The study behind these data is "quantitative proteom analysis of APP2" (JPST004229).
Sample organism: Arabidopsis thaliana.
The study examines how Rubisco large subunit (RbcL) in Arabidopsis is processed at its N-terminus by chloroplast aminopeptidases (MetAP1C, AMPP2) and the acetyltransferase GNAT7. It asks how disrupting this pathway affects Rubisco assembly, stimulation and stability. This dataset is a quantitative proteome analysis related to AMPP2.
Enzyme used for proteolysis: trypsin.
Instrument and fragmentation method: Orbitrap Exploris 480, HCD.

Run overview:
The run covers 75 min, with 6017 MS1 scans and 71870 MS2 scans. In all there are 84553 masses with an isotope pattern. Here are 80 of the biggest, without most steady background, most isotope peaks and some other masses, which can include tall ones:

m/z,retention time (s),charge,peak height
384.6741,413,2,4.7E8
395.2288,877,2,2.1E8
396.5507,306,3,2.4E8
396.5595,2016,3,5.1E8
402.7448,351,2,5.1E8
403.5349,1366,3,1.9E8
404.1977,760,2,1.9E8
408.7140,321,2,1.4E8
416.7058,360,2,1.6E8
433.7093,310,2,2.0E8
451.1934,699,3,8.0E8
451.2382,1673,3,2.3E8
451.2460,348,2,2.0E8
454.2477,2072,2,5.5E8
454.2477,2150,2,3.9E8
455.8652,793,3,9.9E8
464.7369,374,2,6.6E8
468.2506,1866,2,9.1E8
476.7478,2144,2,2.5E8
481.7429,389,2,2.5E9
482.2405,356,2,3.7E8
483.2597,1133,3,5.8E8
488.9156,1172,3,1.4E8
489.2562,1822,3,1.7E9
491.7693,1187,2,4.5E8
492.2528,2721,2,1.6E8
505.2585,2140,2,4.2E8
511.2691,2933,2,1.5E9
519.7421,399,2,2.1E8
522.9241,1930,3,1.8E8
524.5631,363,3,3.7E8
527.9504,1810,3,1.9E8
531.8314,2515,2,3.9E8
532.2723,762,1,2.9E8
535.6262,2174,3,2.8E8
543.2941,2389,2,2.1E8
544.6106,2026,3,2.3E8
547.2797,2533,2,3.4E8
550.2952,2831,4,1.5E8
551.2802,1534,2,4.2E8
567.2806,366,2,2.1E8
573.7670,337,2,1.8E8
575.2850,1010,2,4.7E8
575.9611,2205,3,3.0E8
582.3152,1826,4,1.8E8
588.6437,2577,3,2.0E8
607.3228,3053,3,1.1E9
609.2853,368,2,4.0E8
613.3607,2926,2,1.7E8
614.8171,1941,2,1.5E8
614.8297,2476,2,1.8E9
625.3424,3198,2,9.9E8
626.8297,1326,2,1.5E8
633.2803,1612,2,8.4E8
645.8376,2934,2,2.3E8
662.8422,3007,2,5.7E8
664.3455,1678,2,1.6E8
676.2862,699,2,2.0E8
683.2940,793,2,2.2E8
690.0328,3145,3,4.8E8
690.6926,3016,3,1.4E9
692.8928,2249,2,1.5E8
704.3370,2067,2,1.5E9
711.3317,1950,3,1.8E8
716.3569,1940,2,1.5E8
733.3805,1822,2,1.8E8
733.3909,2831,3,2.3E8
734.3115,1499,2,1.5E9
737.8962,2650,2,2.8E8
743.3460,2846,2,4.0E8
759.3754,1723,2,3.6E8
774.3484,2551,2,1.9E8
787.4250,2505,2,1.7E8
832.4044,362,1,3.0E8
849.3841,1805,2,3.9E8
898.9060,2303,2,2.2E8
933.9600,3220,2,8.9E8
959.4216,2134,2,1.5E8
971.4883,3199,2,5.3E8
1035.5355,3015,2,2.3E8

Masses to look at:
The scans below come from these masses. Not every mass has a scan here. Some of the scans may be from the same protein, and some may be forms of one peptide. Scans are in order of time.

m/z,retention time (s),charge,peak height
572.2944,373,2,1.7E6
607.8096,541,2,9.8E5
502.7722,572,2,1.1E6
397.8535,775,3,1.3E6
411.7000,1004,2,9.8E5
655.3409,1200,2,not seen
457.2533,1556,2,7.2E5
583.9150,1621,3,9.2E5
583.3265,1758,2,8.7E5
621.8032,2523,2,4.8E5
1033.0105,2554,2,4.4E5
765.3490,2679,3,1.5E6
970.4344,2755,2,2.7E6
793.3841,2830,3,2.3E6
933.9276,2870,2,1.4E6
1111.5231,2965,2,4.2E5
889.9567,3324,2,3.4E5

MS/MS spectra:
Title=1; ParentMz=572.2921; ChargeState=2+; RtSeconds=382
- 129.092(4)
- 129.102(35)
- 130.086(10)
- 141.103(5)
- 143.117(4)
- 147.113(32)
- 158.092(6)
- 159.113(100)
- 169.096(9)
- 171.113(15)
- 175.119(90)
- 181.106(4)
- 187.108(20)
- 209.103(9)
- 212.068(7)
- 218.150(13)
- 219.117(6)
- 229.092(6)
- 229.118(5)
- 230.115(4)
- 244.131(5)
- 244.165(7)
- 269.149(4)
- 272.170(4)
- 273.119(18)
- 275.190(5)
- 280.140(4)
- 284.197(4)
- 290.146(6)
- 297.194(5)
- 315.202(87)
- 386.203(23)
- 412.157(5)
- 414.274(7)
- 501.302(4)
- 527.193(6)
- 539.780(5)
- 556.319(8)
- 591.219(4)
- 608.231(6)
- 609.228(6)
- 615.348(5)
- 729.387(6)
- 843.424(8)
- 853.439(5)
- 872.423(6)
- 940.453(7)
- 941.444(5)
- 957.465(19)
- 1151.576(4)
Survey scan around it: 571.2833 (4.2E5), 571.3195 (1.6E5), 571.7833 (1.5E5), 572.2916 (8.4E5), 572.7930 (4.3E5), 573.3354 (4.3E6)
Explained peaks:
mz,ion
129.10,y1-H2O
130.09,y1-NH3
147.11,y1
159.11,a2
169.10,b2-H2O
187.11,b2
218.15,y2
229.09,int. NN
297.19,y3-H2O
315.20,y3
414.27,y4
501.30,y5
615.35,y6
729.39,y7
843.42,y8
940.45,y9-NH3
957.47,y9
Likeliest peptide: SVNNNNSVPAK
Assignment confidence: 0.99
From: CBS domain-containing protein CBSX2, chloroplastic (CBSX2, Q9C5D0)

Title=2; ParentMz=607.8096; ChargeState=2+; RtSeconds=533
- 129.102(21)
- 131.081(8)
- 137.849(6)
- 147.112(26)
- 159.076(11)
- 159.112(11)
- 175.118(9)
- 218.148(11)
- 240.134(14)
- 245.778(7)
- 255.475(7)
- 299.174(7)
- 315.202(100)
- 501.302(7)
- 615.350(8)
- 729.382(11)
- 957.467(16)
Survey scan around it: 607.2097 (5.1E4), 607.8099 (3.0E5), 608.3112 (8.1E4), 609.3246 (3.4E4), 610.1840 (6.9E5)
Relative to scan 1, this peptide measures about 71.04 Da heavier. Recurring here: that scan's y1, y2, y3, y5, y6, y7 and y9.
Explained peaks:
mz,ion
129.10,y1-H2O
131.08,a2
147.11,y1
159.08,b2
218.15,y2
240.13,b3-H2O
299.17,y6-H2O++
315.20,y3
501.30,y5
615.35,y6
729.38,y7
957.47,y9
Likeliest peptide: ASVNNNNSVPAK
Assignment confidence: 0.99
From: CBS domain-containing protein CBSX2, chloroplastic (CBSX2, Q9C5D0)

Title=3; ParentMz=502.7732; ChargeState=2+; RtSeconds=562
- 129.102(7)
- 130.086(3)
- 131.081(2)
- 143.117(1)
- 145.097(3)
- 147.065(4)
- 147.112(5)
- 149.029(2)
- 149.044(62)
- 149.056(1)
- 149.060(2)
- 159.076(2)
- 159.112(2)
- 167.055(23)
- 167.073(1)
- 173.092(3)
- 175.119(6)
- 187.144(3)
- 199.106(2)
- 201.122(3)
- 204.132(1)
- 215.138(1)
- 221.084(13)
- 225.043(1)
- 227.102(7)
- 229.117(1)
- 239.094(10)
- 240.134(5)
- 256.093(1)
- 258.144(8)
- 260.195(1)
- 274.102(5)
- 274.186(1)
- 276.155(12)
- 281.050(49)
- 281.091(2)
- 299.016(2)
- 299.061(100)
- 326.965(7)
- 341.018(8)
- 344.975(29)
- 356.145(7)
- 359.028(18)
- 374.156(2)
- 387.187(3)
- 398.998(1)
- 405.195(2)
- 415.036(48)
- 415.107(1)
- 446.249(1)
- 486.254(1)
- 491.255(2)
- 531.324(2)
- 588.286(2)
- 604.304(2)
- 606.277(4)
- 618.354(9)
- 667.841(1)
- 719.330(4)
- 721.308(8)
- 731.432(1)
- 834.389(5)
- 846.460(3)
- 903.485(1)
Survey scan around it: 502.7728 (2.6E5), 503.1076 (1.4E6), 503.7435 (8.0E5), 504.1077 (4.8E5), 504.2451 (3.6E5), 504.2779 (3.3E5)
Explained peaks:
mz,ion
131.08,a2
159.08,b2
175.12,y1
256.09,b3-H2O
274.10,b3
387.19,b4
531.32,y4
618.35,y5
731.43,y6
846.46,y7
903.49,y8
Likeliest peptide: TGDISEVKR
Assignment confidence: 0.90
From: Serine carboxypeptidase-like 8 (SCPL8, Q8RUW5)

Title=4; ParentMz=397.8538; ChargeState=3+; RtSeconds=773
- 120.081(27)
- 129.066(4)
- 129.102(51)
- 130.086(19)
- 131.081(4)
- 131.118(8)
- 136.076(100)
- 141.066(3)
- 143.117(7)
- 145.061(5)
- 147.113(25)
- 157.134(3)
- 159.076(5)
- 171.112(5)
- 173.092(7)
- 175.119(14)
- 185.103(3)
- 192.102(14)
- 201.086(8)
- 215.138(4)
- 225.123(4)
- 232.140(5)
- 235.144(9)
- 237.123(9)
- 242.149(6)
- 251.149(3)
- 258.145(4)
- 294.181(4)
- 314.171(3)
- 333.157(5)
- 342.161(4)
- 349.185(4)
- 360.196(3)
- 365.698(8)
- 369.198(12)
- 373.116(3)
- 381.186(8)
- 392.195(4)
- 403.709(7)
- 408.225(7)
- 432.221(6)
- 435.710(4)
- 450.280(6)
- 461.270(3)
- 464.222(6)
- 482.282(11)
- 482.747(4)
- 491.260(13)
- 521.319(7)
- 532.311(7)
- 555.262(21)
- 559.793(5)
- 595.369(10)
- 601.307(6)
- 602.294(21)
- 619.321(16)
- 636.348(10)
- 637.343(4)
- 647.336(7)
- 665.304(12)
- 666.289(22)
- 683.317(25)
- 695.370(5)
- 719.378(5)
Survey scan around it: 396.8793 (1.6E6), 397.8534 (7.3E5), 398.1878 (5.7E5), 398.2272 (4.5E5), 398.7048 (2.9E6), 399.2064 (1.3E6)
Explained peaks:
mz,ion
120.08,imm F
129.10,y1-H2O
130.09,y1-NH3
136.08,imm Y
147.11,y1
237.12,a2
360.20,y6-CH4SO++
392.20,y6++
403.71,y7-CH4SO++
432.22,y8-CH4SO++
435.71,y7++
450.28,y3
464.22,y8++
521.32,y4
619.32,y5-NH3
636.35,y5
719.38,y6-CH4SO
Likeliest peptide: YTGSM(ox)DAFRK
Assignment confidence: 0.99
From: Mitochondrial carnitine/acylcarnitine carrier-like protein (BOU, Q93XM7)

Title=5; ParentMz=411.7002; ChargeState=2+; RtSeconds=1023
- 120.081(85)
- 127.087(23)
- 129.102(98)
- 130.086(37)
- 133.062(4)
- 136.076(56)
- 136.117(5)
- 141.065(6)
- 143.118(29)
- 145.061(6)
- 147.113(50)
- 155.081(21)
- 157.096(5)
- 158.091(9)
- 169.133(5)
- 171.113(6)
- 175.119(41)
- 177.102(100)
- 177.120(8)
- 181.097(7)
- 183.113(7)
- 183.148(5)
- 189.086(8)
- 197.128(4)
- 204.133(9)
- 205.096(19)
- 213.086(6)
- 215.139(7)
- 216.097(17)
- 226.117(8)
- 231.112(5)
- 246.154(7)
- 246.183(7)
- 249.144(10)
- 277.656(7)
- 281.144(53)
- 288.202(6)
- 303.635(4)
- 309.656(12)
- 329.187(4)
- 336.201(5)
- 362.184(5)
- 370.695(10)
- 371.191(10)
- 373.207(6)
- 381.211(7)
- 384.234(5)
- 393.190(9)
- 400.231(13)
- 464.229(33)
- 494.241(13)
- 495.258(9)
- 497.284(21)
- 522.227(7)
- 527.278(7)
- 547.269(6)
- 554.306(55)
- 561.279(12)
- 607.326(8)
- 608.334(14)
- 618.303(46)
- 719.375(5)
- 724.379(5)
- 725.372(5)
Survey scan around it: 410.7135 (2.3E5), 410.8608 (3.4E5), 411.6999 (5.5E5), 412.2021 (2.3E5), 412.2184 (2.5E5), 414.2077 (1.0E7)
Explained peaks:
mz,ion
120.08,imm F
158.09,y1-NH3
175.12,y1
177.10,a2
205.10,b2
226.12,int. GPA
246.15,y2
249.14,y5-CH4SO++
277.66,y6-CH4SO++
281.14,y5++
309.66,y6++
393.19,y3
400.23,y4-CH4SO
464.23,y4
497.28,y5-CH4SO
554.31,y6-CH4SO
561.28,y5
618.30,y6
Likeliest peptide: GFGPAM(ox)AR
Assignment confidence: 0.99
From: Mitochondrial carnitine/acylcarnitine carrier-like protein (BOU, Q93XM7)

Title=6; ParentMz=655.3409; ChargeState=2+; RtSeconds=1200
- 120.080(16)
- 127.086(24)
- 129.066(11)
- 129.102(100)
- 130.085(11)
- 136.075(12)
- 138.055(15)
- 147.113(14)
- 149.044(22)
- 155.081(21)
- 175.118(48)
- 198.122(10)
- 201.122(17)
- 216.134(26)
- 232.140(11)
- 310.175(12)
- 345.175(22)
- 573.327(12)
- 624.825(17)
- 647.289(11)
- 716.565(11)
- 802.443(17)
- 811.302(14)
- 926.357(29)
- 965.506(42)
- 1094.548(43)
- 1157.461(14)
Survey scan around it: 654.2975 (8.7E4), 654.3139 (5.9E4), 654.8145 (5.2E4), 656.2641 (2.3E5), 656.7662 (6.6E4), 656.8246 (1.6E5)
Explained peaks:
mz,ion
136.08,imm Y
175.12,y1
198.12,b2-H2O
216.13,b2
345.18,b3
802.44,y7
965.51,y8
1094.55,y9
Likeliest peptide: SKEYTQGLVER
Assignment confidence: 0.99
From: hypothetical protein (AT9943_LOCUS16979, A0A7G2F1J5)

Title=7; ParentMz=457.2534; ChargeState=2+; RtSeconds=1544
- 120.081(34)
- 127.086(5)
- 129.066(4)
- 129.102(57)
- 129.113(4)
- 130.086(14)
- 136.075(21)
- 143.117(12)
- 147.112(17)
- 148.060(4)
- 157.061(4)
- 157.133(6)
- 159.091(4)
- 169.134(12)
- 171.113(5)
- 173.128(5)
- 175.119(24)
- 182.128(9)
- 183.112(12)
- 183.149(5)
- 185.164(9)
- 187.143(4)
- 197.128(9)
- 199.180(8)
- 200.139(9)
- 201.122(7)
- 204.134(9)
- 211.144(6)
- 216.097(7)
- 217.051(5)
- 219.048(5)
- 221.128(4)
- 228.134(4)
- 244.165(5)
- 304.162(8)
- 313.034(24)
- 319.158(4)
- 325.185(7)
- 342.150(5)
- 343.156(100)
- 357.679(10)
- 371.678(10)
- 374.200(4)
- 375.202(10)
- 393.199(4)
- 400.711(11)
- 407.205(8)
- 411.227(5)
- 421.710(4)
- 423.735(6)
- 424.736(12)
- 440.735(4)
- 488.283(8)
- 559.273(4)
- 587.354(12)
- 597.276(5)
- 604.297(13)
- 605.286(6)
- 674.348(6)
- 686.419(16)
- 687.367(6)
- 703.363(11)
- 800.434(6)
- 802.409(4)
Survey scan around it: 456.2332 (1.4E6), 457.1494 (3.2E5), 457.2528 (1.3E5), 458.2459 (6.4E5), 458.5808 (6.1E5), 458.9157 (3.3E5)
Explained peaks:
mz,ion
129.10,y1-H2O
130.09,y1-NH3
147.11,y1
183.15,a2
204.13,y2
211.14,b2
319.16,y3
400.71,y8++
604.30,y6
703.36,y7
Likeliest peptide: LPVVDADGK
Assignment confidence: 0.90
From: CBS domain-containing protein CBSX2, chloroplastic (CBSX2, Q9C5D0)

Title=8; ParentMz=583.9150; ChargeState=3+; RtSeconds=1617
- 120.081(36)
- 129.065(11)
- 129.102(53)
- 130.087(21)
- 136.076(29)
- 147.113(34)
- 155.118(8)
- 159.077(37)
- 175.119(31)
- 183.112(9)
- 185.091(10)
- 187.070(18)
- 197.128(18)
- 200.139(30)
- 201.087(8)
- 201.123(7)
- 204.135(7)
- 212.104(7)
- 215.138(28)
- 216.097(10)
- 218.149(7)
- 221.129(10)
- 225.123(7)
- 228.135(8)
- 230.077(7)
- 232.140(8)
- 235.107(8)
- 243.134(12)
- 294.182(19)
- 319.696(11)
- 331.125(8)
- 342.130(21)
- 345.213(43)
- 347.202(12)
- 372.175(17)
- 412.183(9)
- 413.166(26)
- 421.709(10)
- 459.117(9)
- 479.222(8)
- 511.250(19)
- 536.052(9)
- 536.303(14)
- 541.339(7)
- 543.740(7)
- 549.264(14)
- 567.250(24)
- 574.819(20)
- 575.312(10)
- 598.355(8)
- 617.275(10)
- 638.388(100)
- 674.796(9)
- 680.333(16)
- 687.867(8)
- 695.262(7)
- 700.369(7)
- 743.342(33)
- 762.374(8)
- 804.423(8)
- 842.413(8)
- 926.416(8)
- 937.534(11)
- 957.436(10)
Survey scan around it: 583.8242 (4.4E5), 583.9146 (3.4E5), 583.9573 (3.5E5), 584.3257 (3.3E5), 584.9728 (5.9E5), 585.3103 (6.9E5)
Explained peaks:
mz,ion
120.08,imm F
159.08,a2
175.12,y1
187.07,b2
331.13,int. TND
347.20,y3
372.18,y7++
421.71,y8++
479.22,y9++
543.74,y10++
549.26,y5
617.28,y11++
674.80,y12++
743.34,y7
842.41,y8
957.44,y9
Likeliest peptide: DATNDFEDVGHSDTAR
Assignment confidence: 0.99
From: Cytochrome b5 isoform E (CYTB5-E, Q42342)

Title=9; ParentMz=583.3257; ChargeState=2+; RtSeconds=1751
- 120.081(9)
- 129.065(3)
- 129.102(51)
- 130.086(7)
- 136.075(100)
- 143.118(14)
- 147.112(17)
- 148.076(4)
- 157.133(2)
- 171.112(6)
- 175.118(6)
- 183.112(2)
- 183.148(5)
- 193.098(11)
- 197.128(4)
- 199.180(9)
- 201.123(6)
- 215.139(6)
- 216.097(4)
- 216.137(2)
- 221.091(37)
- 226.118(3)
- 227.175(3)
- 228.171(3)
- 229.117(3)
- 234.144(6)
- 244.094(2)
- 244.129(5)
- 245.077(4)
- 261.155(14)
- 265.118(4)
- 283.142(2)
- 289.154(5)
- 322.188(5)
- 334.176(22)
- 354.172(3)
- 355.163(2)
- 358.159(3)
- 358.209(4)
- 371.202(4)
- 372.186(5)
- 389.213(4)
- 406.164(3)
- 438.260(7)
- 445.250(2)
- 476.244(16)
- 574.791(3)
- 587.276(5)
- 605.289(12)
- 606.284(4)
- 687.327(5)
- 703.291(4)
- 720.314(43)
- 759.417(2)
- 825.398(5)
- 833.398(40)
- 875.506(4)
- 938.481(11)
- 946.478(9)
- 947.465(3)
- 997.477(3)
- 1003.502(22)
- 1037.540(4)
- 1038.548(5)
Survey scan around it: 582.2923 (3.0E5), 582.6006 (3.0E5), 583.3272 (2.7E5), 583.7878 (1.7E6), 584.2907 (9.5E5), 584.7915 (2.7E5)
Explained peaks:
mz,ion
120.08,imm F
129.10,y1-H2O
130.09,y1-NH3
147.11,y1
216.14,y2-H2O
228.17,b2
234.14,y2
825.40,y7
938.48,y8
1037.54,y9
Likeliest peptide: KVLSFEEVSK
Assignment confidence: 0.90
From: Cytochrome b5 isoform E (CYTB5-E, Q42342)

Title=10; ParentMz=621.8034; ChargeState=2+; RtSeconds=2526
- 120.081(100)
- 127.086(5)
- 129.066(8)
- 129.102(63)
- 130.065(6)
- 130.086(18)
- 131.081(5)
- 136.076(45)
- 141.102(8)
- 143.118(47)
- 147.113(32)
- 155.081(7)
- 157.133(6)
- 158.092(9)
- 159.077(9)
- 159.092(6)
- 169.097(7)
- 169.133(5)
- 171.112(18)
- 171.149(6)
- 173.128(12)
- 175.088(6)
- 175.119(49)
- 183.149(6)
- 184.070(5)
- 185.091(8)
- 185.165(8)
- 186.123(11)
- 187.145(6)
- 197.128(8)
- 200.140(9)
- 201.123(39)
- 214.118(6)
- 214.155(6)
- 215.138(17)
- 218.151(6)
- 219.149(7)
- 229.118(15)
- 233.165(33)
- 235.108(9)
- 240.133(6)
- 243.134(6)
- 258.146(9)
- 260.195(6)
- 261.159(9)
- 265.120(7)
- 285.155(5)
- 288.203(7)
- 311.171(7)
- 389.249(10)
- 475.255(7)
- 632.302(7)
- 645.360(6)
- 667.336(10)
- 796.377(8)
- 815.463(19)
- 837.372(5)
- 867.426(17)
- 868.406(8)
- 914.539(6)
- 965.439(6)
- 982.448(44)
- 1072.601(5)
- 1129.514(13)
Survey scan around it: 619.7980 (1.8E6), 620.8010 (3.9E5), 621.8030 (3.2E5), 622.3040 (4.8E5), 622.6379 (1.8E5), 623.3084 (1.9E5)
Explained peaks:
mz,ion
120.08,imm F
136.08,imm Y
158.09,y1-NH3
175.12,y1
233.17,a2
261.16,b2
288.20,y2
389.25,y3
667.34,y5
796.38,y6
867.43,y7
982.45,y8
1129.51,y9
Likeliest peptide: LFDAEYDTLR
Assignment confidence: 0.99
From: Glucan endo-1,3-beta-glucosidase 6 (At5g58090, Q93Z08)

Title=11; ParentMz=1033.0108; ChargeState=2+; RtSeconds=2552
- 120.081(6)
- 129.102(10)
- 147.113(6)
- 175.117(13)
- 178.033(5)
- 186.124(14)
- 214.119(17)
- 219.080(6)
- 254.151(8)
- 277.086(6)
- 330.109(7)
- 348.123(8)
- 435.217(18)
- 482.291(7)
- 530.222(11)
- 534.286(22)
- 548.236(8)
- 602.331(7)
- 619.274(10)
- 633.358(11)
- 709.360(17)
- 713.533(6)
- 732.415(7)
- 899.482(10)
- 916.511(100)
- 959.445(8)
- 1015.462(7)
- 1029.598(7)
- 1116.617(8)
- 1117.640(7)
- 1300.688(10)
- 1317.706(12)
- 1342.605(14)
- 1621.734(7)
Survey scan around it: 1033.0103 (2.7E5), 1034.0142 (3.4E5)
Explained peaks:
mz,ion
129.10,y1-H2O
147.11,y1
186.12,int. VN-CO
214.12,int. VN
219.08,int. M(ox)A
254.15,b3-H2O
277.09,int. EM(ox)
330.11,int. EM(ox)A-H2O
348.12,int. EM(ox)A
435.22,y4
530.22,b5-H2O
534.29,y5
548.24,b5
619.27,b6
633.36,y6
732.42,y7
899.48,y9-NH3
916.51,y9
1029.60,y10
1116.62,y11
1300.69,y13-NH3
1317.71,y13
Likeliest peptide: ASIEM(ox)AESNSIPSVVVNSSK
Assignment confidence: 0.99
From: Anthranilate synthase beta subunit 1, chloroplastic (ASB1, Q42565)

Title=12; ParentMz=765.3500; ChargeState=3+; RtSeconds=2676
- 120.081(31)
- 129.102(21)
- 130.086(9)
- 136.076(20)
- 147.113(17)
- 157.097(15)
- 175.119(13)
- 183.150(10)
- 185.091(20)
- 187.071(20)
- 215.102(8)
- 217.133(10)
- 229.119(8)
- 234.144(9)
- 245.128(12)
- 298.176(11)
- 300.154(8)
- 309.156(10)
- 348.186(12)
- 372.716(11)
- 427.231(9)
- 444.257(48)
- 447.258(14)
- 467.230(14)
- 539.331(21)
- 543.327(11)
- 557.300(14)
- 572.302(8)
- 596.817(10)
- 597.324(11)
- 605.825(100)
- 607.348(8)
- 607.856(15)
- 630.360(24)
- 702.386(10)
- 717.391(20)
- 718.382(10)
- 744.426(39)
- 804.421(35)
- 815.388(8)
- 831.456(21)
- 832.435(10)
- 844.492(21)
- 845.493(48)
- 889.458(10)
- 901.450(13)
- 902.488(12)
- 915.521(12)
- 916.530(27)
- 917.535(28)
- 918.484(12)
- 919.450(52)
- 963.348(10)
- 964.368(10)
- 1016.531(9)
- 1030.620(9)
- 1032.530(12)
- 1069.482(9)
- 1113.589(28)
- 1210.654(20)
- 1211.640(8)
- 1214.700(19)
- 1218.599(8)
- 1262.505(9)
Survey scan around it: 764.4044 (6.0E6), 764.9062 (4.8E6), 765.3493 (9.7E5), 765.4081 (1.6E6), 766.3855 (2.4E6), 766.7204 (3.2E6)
Explained peaks:
mz,ion
120.08,imm F
136.08,imm Y
175.12,y1
300.15,int. IGE
427.23,y4-NH3
444.26,y4
543.33,y5
630.36,y6
717.39,y7
804.42,y8
919.45,y9
963.35,b7
1032.53,y10
1218.60,y12
1262.51,b10
Likeliest peptide: DM(ox)M(ox)DKYFIGEIDSSSVPATR
Assignment confidence: 0.99
From: Cytochrome b5 isoform E (CYTB5-E, Q42342)

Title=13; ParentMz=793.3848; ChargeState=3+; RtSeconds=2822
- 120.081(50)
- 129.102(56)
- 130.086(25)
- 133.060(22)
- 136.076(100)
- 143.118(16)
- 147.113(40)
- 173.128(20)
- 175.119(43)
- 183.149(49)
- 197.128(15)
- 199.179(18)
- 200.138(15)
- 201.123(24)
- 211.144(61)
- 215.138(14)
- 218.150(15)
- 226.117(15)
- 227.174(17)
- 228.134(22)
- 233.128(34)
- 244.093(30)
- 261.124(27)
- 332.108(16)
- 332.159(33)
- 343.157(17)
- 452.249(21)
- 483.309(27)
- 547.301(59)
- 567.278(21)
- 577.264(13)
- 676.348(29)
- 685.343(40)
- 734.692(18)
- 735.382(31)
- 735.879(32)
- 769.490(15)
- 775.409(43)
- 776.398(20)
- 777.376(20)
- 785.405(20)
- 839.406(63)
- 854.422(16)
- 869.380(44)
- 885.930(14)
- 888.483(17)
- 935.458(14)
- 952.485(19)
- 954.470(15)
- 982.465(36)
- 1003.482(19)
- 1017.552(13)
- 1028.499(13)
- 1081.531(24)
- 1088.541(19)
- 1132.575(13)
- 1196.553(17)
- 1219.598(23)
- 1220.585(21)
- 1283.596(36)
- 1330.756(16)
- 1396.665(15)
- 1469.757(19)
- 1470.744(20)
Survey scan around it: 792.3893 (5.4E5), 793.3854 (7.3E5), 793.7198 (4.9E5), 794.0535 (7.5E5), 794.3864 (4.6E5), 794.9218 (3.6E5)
Explained peaks:
mz,ion
136.08,imm Y
175.12,y1
183.15,a2
211.14,b2
332.11,int. SDE
332.16,int. PYA
547.30,y4
676.35,y5
775.41,y6-CH4SO
839.41,y6
869.38,b8
885.93,y15++
935.46,y7-NH3
952.49,y7
954.47,a9
982.47,b9
1081.53,y8
1196.55,y9
1219.60,y10-CH4SO
1283.60,y10
1396.67,y11
Likeliest peptide: IPYAYGM(ox)GLISDEIYEPM(ox)KR
Assignment confidence: 0.99
From: Serine carboxypeptidase-like 8 (SCPL8, Q8RUW5)

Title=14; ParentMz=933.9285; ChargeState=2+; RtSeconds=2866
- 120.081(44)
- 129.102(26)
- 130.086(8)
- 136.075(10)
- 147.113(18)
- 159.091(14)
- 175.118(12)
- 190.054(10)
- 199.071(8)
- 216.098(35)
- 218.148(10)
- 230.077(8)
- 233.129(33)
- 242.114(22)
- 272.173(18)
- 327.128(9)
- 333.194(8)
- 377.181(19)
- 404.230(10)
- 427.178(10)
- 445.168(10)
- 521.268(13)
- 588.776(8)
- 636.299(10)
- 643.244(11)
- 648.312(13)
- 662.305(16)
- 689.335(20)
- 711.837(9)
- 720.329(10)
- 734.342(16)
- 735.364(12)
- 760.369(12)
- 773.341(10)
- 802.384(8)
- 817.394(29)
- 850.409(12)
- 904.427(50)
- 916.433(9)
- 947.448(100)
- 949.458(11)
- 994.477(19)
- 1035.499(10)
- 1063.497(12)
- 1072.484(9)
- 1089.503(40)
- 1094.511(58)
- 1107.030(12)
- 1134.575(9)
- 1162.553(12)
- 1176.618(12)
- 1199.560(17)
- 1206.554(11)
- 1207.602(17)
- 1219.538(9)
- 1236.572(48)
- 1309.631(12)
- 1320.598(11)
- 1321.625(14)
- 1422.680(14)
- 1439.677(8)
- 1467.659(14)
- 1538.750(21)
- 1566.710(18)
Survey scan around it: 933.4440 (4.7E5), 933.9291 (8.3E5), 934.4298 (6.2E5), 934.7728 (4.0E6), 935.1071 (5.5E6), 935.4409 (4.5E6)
Explained peaks:
mz,ion
120.08,imm F
129.10,y1-H2O
130.09,y1-NH3
147.11,y1
159.09,imm W
199.07,b2-NH3
216.10,b2
230.08,int. ND
333.19,y2
445.17,b4
521.27,y4
636.30,y5
643.24,b6-NH3
711.84,y12++
735.36,y6
760.37,y13-H2O++
773.34,b7
817.39,y14-H2O++
850.41,y7
947.45,y8
1094.51,y9
1207.60,y10
1321.63,y11
1422.68,y12
Likeliest peptide: SQNDTNLFPDVDSTWK
Assignment confidence: 0.99
From: CBS domain-containing protein CBSX2, chloroplastic (CBSX2, Q9C5D0)
Likely co-fragmented peptide: SGPYGQTFRPDNFVFGQSGAGNNWAK (3+), giving y2 218.15, b3 242.11, y3 404.23, y6 689.34, y9 904.43, b9 994.48, y11 1089.50, b11 1206.55, y12 1236.57, b12 1320.60, b13 1467.66

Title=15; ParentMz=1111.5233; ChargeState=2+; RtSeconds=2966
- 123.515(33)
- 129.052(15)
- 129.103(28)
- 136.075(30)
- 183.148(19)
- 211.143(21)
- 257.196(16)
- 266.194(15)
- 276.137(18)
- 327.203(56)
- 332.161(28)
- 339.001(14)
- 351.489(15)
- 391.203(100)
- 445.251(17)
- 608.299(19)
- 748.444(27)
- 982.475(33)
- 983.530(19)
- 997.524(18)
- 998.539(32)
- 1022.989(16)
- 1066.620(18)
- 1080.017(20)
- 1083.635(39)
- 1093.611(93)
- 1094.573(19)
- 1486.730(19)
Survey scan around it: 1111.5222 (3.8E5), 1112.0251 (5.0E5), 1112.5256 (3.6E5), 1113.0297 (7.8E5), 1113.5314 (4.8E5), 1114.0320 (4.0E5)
Compared with scan 13, this peptide measures about 156.10 Da lighter. Shared peaks include scan 13's b2 and b9. Moved by the same mass: that scan's y4 to 391.20 (y3 here).
Explained peaks:
mz,ion
129.10,y1-H2O
136.08,imm Y
183.15,a2
211.14,b2
276.14,y2-H2O
327.20,y3-CH4SO
332.16,int. PYA
391.20,y3
445.25,b4
608.30,b5
982.48,b9
Likeliest peptide: IPYAYGM(ox)GLISDEIYEPM(ox)K
Assignment confidence: 0.90
From: Serine carboxypeptidase-like 8 (SCPL8, Q8RUW5)

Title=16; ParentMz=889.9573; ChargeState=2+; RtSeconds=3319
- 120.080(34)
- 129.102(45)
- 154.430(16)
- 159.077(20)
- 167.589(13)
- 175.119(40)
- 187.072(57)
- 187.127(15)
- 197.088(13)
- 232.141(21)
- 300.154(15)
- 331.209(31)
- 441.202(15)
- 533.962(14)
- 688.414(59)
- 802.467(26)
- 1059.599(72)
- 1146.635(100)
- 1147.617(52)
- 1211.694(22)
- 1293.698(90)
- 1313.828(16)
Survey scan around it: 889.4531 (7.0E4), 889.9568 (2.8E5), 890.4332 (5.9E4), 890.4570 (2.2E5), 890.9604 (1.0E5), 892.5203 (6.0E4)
Explained peaks:
mz,ion
120.08,imm F
159.08,a2
175.12,y1
187.07,b2
232.14,y2
300.15,int. EGL
331.21,y3
688.41,y6
802.47,y7
1059.60,y10
1146.64,y11
1293.70,y12
Likeliest peptide: GEEGLFSGLSNPFIVGR
Assignment confidence: 0.70
Not ruled out: GEEGLFSGLSNPFLVGR, probability 0.30
From: Anthranilate synthase beta subunit 1, chloroplastic (ASB1, Q42565) (or a close relative)

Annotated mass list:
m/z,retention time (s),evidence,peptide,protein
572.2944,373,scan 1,SVNNNNSVPAK,CBSX2
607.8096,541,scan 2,ASVNNNNSVPAK,CBSX2
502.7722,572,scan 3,TGDISEVKR,SCPL8
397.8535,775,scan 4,YTGSM(ox)DAFRK,BOU
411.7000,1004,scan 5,GFGPAM(ox)AR,BOU
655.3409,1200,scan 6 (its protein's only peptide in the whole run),SKEYTQGLVER,hypothetical protein (A0A7G2F1J5) (rests on one peptide)
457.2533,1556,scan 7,LPVVDADGK,CBSX2
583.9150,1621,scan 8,DATNDFEDVGHSDTAR,CYTB5-E
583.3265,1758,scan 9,KVLSFEEVSK,CYTB5-E
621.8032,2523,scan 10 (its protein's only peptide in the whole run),LFDAEYDTLR,At5g58090 (rests on one peptide)
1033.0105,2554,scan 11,ASIEM(ox)AESNSIPSVVVNSSK,ASB1
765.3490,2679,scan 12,DM(ox)M(ox)DKYFIGEIDSSSVPATR,CYTB5-E
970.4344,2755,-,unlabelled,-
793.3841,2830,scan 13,IPYAYGM(ox)GLISDEIYEPM(ox)KR,SCPL8
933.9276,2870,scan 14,SQNDTNLFPDVDSTWK,CBSX2
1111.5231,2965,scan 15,IPYAYGM(ox)GLISDEIYEPM(ox)K,SCPL8
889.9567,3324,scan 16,GEEGLFSGLSNPFIVGR (I or L uncertain),ASB1 (or a close relative)

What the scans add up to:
- Scans 1, 2, 7 and 14: 4 peptides of CBS domain-containing protein CBSX2, chloroplastic (CBSX2, Q9C5D0). These scans cover residues 62-73, 141-156 and 205-213 of its 238 residues.
- Scans 3, 13 and 15: 3 peptides of Serine carboxypeptidase-like 8 (SCPL8, Q8RUW5). These scans cover residues 139-147 and 220-239 of its 433 residues.
- Scans 4 and 5: 2 peptides of Mitochondrial carnitine/acylcarnitine carrier-like protein (BOU, Q93XM7). These scans cover residues 251-260 and 273-280 of its 300 residues.
- Scans 8, 9 and 12: 3 peptides of Cytochrome b5 isoform E (CYTB5-E, Q42342). These scans cover residues 6-15 and 54-89 of its 134 residues.
- Scans 11 and 16: 2 peptides of Anthranilate synthase beta subunit 1, chloroplastic (ASB1, Q42565). These scans cover residues 51-70 and 187-203 of its 276 residues. 1 of the peptides could also come from a close relative.